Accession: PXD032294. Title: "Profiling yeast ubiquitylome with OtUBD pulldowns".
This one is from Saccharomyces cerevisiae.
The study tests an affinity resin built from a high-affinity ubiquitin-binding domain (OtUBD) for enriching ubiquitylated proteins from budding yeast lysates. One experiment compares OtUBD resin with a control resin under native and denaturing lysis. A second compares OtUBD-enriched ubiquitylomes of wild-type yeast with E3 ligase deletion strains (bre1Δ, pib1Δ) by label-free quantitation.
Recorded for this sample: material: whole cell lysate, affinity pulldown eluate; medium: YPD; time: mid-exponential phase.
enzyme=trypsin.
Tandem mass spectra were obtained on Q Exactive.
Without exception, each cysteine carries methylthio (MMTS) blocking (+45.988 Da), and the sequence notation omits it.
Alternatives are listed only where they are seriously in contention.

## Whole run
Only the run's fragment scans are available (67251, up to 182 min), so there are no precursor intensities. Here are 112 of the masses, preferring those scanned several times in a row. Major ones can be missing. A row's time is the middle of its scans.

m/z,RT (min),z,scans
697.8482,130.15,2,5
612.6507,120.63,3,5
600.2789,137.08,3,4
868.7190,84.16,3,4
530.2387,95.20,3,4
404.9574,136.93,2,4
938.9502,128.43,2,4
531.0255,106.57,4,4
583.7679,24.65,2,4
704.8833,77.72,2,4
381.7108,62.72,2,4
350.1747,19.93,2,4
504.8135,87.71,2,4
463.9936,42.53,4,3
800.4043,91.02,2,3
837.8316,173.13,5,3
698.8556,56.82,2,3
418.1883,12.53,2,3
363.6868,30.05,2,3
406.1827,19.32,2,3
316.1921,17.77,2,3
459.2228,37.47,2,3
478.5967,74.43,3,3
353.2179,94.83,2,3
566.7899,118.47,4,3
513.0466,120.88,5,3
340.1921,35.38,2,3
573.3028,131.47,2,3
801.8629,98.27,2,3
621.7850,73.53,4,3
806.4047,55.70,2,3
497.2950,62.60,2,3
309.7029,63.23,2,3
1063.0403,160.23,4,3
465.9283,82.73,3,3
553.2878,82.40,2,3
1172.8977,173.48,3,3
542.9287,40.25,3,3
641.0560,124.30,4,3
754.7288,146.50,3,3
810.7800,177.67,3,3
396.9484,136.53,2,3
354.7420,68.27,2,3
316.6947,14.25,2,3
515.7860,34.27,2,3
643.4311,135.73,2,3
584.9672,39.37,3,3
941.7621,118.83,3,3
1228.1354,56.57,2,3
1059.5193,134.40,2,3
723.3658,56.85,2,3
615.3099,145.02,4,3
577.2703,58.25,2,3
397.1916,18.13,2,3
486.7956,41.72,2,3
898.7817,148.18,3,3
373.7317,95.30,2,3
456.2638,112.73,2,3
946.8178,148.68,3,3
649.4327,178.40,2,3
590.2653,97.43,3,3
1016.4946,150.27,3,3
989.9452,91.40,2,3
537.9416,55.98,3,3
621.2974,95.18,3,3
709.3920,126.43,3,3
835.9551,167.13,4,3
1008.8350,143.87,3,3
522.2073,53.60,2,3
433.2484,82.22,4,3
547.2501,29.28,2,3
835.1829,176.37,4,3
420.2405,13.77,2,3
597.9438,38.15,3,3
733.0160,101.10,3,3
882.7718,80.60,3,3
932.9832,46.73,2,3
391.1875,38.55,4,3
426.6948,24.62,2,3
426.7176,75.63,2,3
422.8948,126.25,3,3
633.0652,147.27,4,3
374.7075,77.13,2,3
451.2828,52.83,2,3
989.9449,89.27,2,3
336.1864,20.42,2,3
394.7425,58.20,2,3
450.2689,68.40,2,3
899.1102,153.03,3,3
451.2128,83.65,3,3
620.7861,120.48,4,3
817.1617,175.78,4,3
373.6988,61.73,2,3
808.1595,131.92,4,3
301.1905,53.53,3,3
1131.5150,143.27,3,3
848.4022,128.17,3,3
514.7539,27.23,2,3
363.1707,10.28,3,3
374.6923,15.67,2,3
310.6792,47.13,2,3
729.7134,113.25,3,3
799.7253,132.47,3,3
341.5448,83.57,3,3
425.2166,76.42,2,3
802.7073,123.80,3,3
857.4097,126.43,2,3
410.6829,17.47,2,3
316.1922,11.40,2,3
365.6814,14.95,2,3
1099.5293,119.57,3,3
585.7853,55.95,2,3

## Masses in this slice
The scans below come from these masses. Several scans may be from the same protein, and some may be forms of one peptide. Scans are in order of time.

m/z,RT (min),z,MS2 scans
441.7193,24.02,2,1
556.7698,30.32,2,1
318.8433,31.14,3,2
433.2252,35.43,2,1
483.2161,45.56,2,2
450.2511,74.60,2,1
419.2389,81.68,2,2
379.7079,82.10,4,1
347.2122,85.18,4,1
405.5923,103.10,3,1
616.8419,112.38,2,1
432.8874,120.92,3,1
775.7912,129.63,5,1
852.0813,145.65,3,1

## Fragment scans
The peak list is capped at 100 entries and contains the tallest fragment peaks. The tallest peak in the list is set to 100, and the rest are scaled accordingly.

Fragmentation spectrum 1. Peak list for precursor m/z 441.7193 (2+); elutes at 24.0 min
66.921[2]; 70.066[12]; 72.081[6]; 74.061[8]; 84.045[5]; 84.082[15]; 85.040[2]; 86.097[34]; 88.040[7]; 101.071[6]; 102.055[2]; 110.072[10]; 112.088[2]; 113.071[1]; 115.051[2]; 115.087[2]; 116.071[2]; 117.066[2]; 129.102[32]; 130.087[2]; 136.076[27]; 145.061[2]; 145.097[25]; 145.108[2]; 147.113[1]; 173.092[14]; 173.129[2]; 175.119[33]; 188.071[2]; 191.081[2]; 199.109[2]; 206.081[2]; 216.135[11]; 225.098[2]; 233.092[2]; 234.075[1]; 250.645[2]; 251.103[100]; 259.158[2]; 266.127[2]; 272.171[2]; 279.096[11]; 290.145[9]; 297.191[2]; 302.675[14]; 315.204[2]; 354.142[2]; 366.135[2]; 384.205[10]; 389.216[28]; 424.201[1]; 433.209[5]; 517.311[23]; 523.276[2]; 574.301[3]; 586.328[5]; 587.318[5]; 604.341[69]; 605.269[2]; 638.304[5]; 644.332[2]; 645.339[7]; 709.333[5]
Leading candidate: DYSKVDR (prob. 0.99)
Explained peaks:
175.119  y1+
290.145  y2+
389.216  y3+
517.311  y4+
259.158  y4++
604.341  y5+
302.675  y5++
384.205  y6++
279.096  b2+
366.135  b3+
250.645  y4-NH3++
586.328  y5-H2O+
587.318  y5-NH3+
88.040  a1+
251.103  a2+
433.209  precursor-NH3++
216.135  internal SK
297.191  internal SKV-H2O
315.204  internal SKV
72.081  V immonium
84.082  K-NH3 immonium
112.088  R-NH3 immonium
136.076  Y immonium

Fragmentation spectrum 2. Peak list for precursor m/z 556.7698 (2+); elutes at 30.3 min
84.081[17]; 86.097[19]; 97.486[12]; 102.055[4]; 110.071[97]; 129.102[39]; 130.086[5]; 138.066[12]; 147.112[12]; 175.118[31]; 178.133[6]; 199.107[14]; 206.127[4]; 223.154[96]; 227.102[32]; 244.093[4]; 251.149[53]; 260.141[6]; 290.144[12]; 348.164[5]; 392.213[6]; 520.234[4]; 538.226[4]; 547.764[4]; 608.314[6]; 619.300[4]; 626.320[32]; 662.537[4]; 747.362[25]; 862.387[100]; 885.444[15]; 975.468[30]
Leading candidate: HIDQVTEDR (prob. 0.99)
Explained peaks:
175.118  y1+
290.144  y2+
520.234  y4+
619.300  y5+
747.362  y6+
862.387  y7+
975.468  y8+
251.149  b2+
348.164  b3-H2O+
223.154  a2+
547.764  precursor-H2O++
244.093  internal DQ
86.097  L/I immonium
102.055  E immonium
110.071  H immonium

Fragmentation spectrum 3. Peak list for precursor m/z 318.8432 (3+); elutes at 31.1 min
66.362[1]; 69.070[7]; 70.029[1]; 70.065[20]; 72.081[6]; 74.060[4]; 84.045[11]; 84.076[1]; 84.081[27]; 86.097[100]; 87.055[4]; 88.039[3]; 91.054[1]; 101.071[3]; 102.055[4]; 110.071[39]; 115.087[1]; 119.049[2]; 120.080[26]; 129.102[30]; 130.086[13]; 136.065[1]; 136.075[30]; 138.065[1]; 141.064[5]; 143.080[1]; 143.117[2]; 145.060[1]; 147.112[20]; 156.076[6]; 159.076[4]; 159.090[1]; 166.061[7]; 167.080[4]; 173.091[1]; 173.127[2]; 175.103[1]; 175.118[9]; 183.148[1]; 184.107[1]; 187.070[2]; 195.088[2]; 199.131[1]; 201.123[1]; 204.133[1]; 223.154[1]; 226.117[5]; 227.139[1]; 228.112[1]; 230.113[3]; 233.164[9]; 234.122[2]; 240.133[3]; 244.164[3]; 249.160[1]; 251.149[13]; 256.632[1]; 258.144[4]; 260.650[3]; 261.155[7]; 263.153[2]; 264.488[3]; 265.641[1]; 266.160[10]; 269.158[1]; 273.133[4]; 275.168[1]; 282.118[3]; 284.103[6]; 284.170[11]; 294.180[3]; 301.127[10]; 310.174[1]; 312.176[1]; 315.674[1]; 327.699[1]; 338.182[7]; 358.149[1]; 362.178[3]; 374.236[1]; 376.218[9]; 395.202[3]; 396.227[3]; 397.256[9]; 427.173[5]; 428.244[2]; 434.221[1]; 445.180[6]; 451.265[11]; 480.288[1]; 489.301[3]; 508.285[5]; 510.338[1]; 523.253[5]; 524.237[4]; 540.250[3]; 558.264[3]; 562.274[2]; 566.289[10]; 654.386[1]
Leading candidate: YHGSILHK (prob. 0.99)
Explained peaks:
147.112  y1+
74.060  y1++
284.170  y2+
397.256  y3+
199.131  y3++
510.338  y4+
654.386  y6+
327.699  y6++
396.227  y7++
264.488  y7+++
301.127  b2+
358.149  b3+
445.180  b4+
558.264  b5+
129.102  y1-H2O+
130.086  y1-NH3+
266.160  y2-H2O+
427.173  b4-H2O+
540.250  b5-H2O+
273.133  a2+
145.060  internal GS
173.127  internal SI-CO
195.088  internal HG
201.123  internal SI
223.154  internal LH-CO
240.133  internal GSI-H2O
251.149  internal LH
258.144  internal GSI
282.118  internal HGS
395.202  internal HGSI
451.265  internal SILH
84.081  K-NH3 immonium
86.097  L/I immonium
110.071  H immonium
136.075  Y immonium

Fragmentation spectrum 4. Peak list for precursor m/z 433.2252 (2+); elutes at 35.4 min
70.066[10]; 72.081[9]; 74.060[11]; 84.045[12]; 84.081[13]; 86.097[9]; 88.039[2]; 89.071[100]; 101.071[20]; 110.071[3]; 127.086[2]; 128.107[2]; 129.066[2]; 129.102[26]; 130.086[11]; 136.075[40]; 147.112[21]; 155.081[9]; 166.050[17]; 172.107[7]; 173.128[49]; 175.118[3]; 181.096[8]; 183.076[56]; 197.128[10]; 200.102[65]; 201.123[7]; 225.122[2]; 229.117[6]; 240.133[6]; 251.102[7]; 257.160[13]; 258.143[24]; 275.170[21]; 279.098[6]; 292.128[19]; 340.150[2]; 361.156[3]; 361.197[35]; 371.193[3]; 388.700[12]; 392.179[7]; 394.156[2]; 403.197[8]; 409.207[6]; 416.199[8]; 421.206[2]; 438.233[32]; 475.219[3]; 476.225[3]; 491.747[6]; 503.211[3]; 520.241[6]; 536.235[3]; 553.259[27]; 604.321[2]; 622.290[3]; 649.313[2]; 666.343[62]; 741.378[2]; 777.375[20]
Leading candidate: AQLDYQK (prob. 0.99)
Explained peaks:
147.112  y1+
275.170  y2+
438.233  y3+
553.259  y4+
666.343  y5+
200.102  b2+
129.102  y1-H2O+
130.086  y1-NH3+
257.160  y2-H2O+
258.143  y2-NH3+
421.206  y3-NH3+
536.235  y4-NH3+
649.313  y5-NH3+
777.375  y6-NH3+
388.700  y6-H2O++
183.076  b2-NH3+
172.107  a2+
201.123  internal LD-CO
229.117  internal LD
251.102  internal DY-CO
279.098  internal DY
292.128  internal YQ
392.179  internal LDY
520.241  internal QLDY
84.045  Q-NH3 immonium
84.081  K-NH3 immonium
86.097  L/I immonium
88.039  D immonium
101.071  Q immonium
136.075  Y immonium

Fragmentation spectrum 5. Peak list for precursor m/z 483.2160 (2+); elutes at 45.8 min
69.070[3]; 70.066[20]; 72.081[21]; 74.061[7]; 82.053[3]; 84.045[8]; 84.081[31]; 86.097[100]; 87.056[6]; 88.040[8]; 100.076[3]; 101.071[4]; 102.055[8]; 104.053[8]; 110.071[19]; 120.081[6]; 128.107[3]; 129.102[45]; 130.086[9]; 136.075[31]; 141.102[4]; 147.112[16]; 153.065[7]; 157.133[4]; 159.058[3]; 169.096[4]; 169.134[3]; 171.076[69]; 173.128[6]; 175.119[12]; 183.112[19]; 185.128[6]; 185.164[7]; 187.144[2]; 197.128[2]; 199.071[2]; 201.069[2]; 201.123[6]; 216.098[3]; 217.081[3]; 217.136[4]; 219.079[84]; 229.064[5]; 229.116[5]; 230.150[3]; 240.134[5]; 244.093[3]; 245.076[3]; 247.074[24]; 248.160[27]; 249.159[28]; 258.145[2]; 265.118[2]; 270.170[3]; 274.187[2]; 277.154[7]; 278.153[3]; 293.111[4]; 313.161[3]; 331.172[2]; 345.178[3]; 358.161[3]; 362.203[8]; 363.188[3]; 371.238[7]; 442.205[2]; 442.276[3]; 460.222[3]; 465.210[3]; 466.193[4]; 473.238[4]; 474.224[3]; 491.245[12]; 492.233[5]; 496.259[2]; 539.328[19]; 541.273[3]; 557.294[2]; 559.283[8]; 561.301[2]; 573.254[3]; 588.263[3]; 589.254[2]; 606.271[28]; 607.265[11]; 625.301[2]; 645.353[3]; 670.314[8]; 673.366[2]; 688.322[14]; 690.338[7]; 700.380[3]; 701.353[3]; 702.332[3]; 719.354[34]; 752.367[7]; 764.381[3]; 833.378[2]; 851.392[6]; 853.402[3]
Leading candidate: DMLDENTK (prob. 0.99)
Explained peaks:
147.112  y1+
248.160  y2+
362.203  y3+
491.245  y4+
606.271  y5+
719.354  y6+
247.074  b2+
129.102  y1-H2O+
130.086  y1-NH3+
230.150  y2-H2O+
345.178  y3-NH3+
473.238  y4-H2O+
588.263  y5-H2O+
702.332  y6-NH3+
229.064  b2-H2O+
88.040  a1+
219.079  a2+
358.161  internal LDE
74.061  T immonium
84.045  E-H2O immonium
84.081  K-NH3 immonium
86.097  L/I immonium
87.056  N immonium
102.055  E immonium
104.053  M immonium

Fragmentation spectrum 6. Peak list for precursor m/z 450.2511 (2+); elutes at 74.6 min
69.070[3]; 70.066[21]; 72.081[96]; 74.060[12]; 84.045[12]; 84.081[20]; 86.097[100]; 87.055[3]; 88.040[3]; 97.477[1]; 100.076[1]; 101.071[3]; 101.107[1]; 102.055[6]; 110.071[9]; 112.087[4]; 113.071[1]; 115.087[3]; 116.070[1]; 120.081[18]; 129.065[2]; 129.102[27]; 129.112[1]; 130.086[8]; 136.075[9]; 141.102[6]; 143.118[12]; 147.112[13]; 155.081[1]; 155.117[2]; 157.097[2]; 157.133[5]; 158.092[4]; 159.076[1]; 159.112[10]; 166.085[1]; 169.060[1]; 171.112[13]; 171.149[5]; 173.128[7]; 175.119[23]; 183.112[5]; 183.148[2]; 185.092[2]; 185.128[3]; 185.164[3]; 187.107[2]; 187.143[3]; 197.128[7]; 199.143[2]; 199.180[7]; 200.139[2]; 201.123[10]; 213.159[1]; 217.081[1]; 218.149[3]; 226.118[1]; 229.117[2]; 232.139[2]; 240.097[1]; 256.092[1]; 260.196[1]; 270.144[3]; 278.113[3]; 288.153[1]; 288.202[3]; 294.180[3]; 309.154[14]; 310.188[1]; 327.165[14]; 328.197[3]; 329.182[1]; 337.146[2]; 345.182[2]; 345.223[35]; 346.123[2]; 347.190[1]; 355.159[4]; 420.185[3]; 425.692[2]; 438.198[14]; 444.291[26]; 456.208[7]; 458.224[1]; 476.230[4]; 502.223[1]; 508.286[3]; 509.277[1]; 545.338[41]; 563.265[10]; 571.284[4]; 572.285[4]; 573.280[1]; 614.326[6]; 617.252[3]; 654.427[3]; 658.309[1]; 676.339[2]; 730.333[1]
Leading candidate: [Gln->pyro-Glu]-QGSVTVGLR (prob. 0.99)
Explained peaks:
175.119  y1+
288.202  y2+
345.223  y3+
444.291  y4+
545.338  y5+
169.060  b2+
256.092  b3+
355.159  b4+
456.208  b5+
158.092  y1-NH3+
328.197  y3-NH3+
337.146  b4-H2O+
438.198  b5-H2O+
84.045  a1+
327.165  a4+
129.102  internal VG-CO
143.118  internal GL-CO
157.097  internal VG
159.112  internal SV-CO
171.112  internal GL
173.128  internal VT-CO
183.112  internal VT-H2O
187.107  internal SV
201.123  internal VT
270.144  internal SVT-H2O
288.153  internal SVT
72.081  V immonium
74.060  T immonium
86.097  L/I immonium
101.071  Q immonium
112.087  R-NH3 immonium
129.112  R immonium

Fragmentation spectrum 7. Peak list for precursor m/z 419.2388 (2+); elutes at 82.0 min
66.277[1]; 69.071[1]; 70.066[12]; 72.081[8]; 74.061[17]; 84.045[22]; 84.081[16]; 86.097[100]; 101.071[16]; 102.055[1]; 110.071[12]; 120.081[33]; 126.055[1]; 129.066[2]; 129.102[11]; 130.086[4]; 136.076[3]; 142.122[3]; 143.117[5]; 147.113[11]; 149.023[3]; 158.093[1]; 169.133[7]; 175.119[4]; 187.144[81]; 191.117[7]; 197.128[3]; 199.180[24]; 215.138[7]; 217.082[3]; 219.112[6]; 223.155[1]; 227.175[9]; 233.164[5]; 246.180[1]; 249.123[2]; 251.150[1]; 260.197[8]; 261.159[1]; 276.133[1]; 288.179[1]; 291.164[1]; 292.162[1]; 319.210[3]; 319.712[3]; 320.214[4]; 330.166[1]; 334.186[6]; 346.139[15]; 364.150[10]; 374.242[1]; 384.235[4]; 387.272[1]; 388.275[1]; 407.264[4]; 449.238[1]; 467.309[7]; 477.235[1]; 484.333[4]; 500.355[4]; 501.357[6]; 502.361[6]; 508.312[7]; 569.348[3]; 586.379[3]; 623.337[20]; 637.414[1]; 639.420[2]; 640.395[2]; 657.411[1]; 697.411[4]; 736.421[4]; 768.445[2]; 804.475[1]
Leading candidate: TLDTFIK (prob. 0.99)
Explained peaks:
147.113  y1+
260.197  y2+
407.264  y3+
508.312  y4+
623.337  y5+
736.421  y6+
215.138  b2+
330.166  b3+
129.102  y1-H2O+
130.086  y1-NH3+
197.128  b2-H2O+
74.061  a1+
187.144  a2+
217.082  internal DT
233.164  internal FI-CO
249.123  internal TF
261.159  internal FI
346.139  internal DTF-H2O
364.150  internal DTF
477.235  internal LDTF
84.081  K-NH3 immonium
86.097  L/I immonium
120.081  F immonium

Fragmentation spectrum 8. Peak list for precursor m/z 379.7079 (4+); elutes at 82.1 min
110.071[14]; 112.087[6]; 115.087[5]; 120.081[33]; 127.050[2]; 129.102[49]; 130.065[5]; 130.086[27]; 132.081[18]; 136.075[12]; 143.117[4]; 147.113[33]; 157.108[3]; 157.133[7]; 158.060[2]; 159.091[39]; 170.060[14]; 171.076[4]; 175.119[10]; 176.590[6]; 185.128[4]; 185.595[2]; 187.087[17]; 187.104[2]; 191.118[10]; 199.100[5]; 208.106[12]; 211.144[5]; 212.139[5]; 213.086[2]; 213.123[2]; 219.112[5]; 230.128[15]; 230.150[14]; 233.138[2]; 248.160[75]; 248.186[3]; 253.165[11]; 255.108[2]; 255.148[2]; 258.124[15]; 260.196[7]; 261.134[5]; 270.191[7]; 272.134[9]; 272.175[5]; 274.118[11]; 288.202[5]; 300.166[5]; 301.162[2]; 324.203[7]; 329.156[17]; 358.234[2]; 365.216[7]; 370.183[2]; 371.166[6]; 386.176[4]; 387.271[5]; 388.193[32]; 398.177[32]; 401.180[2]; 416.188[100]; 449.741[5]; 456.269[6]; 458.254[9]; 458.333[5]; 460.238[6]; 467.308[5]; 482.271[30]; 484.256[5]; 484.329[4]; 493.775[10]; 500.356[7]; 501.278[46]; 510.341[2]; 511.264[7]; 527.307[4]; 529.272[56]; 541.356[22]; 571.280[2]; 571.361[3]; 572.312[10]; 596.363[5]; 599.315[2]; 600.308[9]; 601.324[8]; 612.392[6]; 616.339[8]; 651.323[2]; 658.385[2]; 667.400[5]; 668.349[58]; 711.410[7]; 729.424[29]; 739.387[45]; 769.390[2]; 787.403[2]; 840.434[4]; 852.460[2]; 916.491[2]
Leading candidate: RDGSLAWLRPDTK at M+1 (prob. 0.99)
Explained peaks:
147.113  y1+
248.160  y2+
460.238  y4+
616.339  y5+
729.424  y6+
365.216  y6++
458.254  y7++
493.775  y8++
272.134  b2+
329.156  b3+
416.188  b4+
529.272  b5+
600.308  b6+
129.102  y1-H2O+
130.086  y1-NH3+
230.150  y2-H2O+
599.315  y5-NH3+
711.410  y6-H2O+
449.741  y7-NH3++
255.108  b2-NH3+
398.177  b4-H2O+
511.264  b5-H2O+
301.162  a3+
388.193  a4+
501.278  a5+
572.312  a6+
157.133  internal LA-CO
185.128  internal LA
213.086  internal PD
230.128  internal AW-CO
258.124  internal AW
270.191  internal LR
456.269  internal WLR
482.271  internal LRPD
527.307  internal AWLR
112.087  R-NH3 immonium
159.091  W immonium

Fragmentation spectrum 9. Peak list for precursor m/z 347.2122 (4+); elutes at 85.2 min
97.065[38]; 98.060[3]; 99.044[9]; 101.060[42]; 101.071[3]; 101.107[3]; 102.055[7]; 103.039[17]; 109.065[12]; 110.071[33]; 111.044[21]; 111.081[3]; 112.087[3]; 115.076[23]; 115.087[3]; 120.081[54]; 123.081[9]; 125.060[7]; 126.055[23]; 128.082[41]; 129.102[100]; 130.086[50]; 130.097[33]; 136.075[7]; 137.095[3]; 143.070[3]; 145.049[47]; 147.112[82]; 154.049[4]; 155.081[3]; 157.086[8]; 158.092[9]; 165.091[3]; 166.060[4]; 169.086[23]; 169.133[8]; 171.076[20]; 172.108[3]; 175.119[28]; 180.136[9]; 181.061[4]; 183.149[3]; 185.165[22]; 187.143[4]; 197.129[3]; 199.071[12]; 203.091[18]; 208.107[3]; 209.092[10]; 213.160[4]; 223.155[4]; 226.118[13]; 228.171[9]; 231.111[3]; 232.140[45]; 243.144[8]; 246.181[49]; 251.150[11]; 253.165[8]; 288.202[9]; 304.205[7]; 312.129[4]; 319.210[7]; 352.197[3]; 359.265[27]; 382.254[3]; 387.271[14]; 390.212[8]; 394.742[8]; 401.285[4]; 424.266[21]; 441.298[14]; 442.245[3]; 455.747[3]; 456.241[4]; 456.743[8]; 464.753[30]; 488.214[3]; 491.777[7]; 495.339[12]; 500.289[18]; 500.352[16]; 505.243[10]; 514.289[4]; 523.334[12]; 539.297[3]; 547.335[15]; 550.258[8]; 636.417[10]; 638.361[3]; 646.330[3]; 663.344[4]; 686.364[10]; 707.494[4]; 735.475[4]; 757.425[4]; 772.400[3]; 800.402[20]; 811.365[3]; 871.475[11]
Leading candidate: KNFDLRPGVLVK (prob. 0.99)
Explained peaks:
147.112  y1+
246.181  y2+
359.265  y3+
180.136  y3++
441.298  y8++
243.144  b2+
390.212  b3+
505.243  b4+
871.475  b7+
464.753  b8++
514.289  b9++
129.102  y1-H2O+
130.086  y1-NH3+
228.171  y2-H2O+
226.118  b2-NH3+
488.214  b4-NH3+
455.747  b8-H2O++
456.241  b8-NH3++
101.107  a1+
424.266  internal LRPG
112.087  R-NH3 immonium
120.081  F immonium

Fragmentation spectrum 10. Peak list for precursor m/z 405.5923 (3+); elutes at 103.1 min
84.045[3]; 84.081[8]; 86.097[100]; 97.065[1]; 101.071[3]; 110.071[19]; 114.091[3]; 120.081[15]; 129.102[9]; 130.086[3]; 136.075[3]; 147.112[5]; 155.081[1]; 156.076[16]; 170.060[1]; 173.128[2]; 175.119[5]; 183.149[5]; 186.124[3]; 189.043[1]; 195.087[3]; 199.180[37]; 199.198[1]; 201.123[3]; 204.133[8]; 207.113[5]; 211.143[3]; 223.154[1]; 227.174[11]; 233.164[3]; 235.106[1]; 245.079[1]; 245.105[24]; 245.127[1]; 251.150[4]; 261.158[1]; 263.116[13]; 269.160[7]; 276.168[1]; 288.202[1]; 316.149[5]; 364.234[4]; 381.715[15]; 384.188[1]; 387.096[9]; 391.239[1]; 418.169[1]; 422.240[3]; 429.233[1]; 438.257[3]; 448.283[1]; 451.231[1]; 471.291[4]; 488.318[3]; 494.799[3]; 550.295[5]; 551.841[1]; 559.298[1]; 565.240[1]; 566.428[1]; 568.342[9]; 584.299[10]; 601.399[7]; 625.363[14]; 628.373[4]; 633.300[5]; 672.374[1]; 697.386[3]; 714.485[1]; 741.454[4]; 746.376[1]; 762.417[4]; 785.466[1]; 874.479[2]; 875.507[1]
Leading candidate: ILLLHGPPGIGK (prob. 0.99)
Explained peaks:
147.112  y1+
204.133  y2+
471.291  y5+
568.342  y6+
625.363  y7+
762.417  y8+
381.715  y8++
875.507  y9+
438.257  y9++
494.799  y10++
227.174  b2+
129.102  y1-H2O+
130.086  y1-NH3+
186.124  y2-H2O+
199.180  a2+
155.081  internal GP
195.087  internal HG
223.154  internal LH-CO
251.150  internal LH
364.234  internal LLH
422.240  internal PPGIG
84.081  K-NH3 immonium
86.097  L/I immonium
110.071  H immonium

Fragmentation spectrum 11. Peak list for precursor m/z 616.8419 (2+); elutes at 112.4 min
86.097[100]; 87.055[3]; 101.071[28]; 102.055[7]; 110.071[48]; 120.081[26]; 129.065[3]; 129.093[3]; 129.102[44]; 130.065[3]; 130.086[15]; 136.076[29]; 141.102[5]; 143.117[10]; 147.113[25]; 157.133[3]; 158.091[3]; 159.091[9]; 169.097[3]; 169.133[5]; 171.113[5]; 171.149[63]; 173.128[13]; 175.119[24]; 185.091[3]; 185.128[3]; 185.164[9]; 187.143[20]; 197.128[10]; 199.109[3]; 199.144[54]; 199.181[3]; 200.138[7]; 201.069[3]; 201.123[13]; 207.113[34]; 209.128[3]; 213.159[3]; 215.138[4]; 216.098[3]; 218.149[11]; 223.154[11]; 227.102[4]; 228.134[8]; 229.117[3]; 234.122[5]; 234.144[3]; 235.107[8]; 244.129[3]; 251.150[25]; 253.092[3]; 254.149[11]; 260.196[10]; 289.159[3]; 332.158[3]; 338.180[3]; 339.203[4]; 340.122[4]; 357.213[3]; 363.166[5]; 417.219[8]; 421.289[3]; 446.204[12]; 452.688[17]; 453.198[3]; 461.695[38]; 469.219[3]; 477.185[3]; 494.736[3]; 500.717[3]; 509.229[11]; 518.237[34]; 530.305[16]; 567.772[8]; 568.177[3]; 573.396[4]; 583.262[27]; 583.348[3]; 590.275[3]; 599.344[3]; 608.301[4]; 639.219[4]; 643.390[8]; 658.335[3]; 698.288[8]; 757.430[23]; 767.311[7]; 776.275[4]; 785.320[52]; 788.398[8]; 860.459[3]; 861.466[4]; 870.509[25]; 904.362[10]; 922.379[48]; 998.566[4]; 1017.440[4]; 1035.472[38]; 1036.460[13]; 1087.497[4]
Leading candidate: SFQLNLIQNR (prob. 0.99)
Explained peaks:
175.119  y1+
289.159  y2+
417.219  y3+
530.305  y4+
643.390  y5+
757.430  y6+
870.509  y7+
998.566  y8+
235.107  b2+
363.166  b3+
158.091  y1-NH3+
207.113  a2+
86.097  L/I immonium
87.055  N immonium
101.071  Q immonium
120.081  F immonium

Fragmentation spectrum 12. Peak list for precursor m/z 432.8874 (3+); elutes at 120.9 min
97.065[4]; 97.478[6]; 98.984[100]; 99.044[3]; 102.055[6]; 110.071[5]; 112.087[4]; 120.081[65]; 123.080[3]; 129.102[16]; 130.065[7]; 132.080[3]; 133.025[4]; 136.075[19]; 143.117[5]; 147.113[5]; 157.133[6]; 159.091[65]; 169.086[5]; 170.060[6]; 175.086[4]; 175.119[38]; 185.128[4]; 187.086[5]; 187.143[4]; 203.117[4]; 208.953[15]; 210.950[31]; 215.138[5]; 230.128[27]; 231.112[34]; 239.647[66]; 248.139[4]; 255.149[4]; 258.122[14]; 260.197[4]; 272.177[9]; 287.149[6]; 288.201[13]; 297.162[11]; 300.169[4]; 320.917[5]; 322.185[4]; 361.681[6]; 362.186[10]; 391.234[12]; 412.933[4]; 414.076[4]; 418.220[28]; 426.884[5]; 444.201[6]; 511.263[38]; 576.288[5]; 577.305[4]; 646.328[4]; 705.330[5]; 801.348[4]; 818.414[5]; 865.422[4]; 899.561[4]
Leading candidate: QFWLEDFRR (prob. 0.99)
Explained peaks:
175.119  y1+
239.647  y3++
297.162  y4++
361.681  y5++
418.220  y6++
511.263  y7++
576.288  y4-NH3+
705.330  y5-NH3+
818.414  y6-NH3+
258.122  b2-H2O+
444.201  b3-H2O+
801.348  b6-H2O+
248.139  a2+
426.884  precursor-H2O+++
272.177  internal WL-CO
300.169  internal WL
102.055  E immonium
112.087  R-NH3 immonium
120.081  F immonium
159.091  W immonium

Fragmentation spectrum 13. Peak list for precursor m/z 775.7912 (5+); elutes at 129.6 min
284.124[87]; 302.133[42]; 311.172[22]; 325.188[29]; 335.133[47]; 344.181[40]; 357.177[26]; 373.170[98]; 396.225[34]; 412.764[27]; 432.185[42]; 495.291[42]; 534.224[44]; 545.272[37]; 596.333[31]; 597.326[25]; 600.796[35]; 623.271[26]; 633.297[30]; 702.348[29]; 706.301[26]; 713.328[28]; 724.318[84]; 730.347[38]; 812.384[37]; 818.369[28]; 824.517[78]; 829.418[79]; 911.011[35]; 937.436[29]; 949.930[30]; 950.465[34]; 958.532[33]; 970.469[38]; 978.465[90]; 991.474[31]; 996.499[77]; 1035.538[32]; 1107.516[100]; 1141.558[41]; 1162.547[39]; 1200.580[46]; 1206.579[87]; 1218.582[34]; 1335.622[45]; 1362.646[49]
Leading candidate: unidentified

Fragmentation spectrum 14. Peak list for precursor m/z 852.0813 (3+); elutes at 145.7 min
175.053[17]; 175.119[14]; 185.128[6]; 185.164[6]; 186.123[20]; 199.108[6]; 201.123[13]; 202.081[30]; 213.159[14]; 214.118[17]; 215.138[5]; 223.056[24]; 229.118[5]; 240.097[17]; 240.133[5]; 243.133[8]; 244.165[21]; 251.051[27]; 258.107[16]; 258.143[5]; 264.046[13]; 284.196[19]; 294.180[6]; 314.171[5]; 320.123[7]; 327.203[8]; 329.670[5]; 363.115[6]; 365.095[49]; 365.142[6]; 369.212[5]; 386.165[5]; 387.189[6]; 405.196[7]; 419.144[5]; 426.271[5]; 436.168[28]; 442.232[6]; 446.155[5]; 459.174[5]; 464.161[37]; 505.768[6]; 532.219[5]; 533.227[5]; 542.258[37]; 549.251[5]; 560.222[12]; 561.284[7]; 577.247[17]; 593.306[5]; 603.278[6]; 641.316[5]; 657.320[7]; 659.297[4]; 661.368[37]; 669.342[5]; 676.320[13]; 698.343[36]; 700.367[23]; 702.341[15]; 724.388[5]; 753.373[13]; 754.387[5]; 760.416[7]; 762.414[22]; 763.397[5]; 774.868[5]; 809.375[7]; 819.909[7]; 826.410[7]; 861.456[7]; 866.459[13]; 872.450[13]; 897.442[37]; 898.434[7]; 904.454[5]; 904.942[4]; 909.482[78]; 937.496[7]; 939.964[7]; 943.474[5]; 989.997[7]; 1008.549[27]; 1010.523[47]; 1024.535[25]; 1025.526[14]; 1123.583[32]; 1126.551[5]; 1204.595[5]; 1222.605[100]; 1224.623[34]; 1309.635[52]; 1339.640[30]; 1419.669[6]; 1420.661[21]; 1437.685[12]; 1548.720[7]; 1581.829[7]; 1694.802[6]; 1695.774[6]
Leading candidate: TCNVLVAIEQQSPDIAQGVHEEK (prob. 0.99)
Explained peaks:
405.196  y3+
542.258  y4+
641.316  y5+
698.343  y6+
826.410  y7+
897.442  y8+
1010.523  y9+
505.768  y9++
1222.605  y11+
1309.635  y12+
1437.685  y13+
1694.802  y15+
904.454  y16++
939.964  y17++
251.051  b2+
365.095  b3+
464.161  b4+
577.247  b5+
676.320  b6+
258.143  y2-H2O+
387.189  y3-H2O+
809.375  y7-NH3+
1204.595  y11-H2O+
1419.669  y13-H2O+
1420.661  y13-NH3+
1548.720  y14-NH3+
774.868  y14-NH3++
446.155  b4-H2O+
560.222  b5-NH3+
659.297  b6-NH3+
223.056  a2+
436.168  a4+
549.251  a5+
185.128  internal AI
185.164  internal VL-CO
186.123  internal NV-CO
201.123  internal DI-CO
213.159  internal VL
214.118  internal NV
215.138  internal IE-CO
229.118  internal DI
240.097  internal EQ-H2O
243.133  internal IE
258.107  internal EQ
264.046  internal CN
284.196  internal LVA
314.171  internal AIE
327.203  internal NVL
363.115  internal CNV
386.165  internal EQQ
426.271  internal NVLV
442.232  internal AIEQ

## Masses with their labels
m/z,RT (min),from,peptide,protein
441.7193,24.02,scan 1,DYSKVDR,SAM1 (or a close relative)
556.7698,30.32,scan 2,HIDQVTEDR,CTF18
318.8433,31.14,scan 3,YHGSILHK,YMR027W
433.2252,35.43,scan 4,AQLDYQK,SAM1
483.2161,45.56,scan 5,DMLDENTK,SAM1 (or a close relative)
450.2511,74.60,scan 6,[Gln->pyro-Glu]-QGSVTVGLR,PRE5
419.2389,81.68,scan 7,TLDTFIK,PRE5
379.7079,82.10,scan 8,RDGSLAWLRPDTK at M+1,SAM1
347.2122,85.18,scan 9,KNFDLRPGVLVK,SAM1 (or a close relative)
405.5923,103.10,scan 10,ILLLHGPPGIGK,CTF18
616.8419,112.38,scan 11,SFQLNLIQNR,CTF18
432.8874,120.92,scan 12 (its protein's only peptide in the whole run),QFWLEDFRR,HMX1 (rests on one peptide)
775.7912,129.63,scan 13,unknown,-
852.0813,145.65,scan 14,TCNVLVAIEQQSPDIAQGVHEEK,SAM1

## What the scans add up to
- Scans 1, 4, 5, 8, 9 and 14: 6 peptides of S-adenosylmethionine synthase 1 (SAM1, P10659). These scans cover residues 62-68, 90-112, 156-168, 221-228, 273-279 and 338-349 of its 382 residues. 3 of the peptides could also come from a close relative.
- Scans 2, 10 and 11: 3 peptides of Chromosome transmission fidelity protein 18 (CTF18, P49956). These scans cover residues 178-189, 585-594 and 648-656 of its 741 residues.
- Scans 6 and 7: 2 peptides of Proteasome subunit alpha type-6 (PRE5, P40302). These scans cover residues 31-39 and 175-181 of its 234 residues.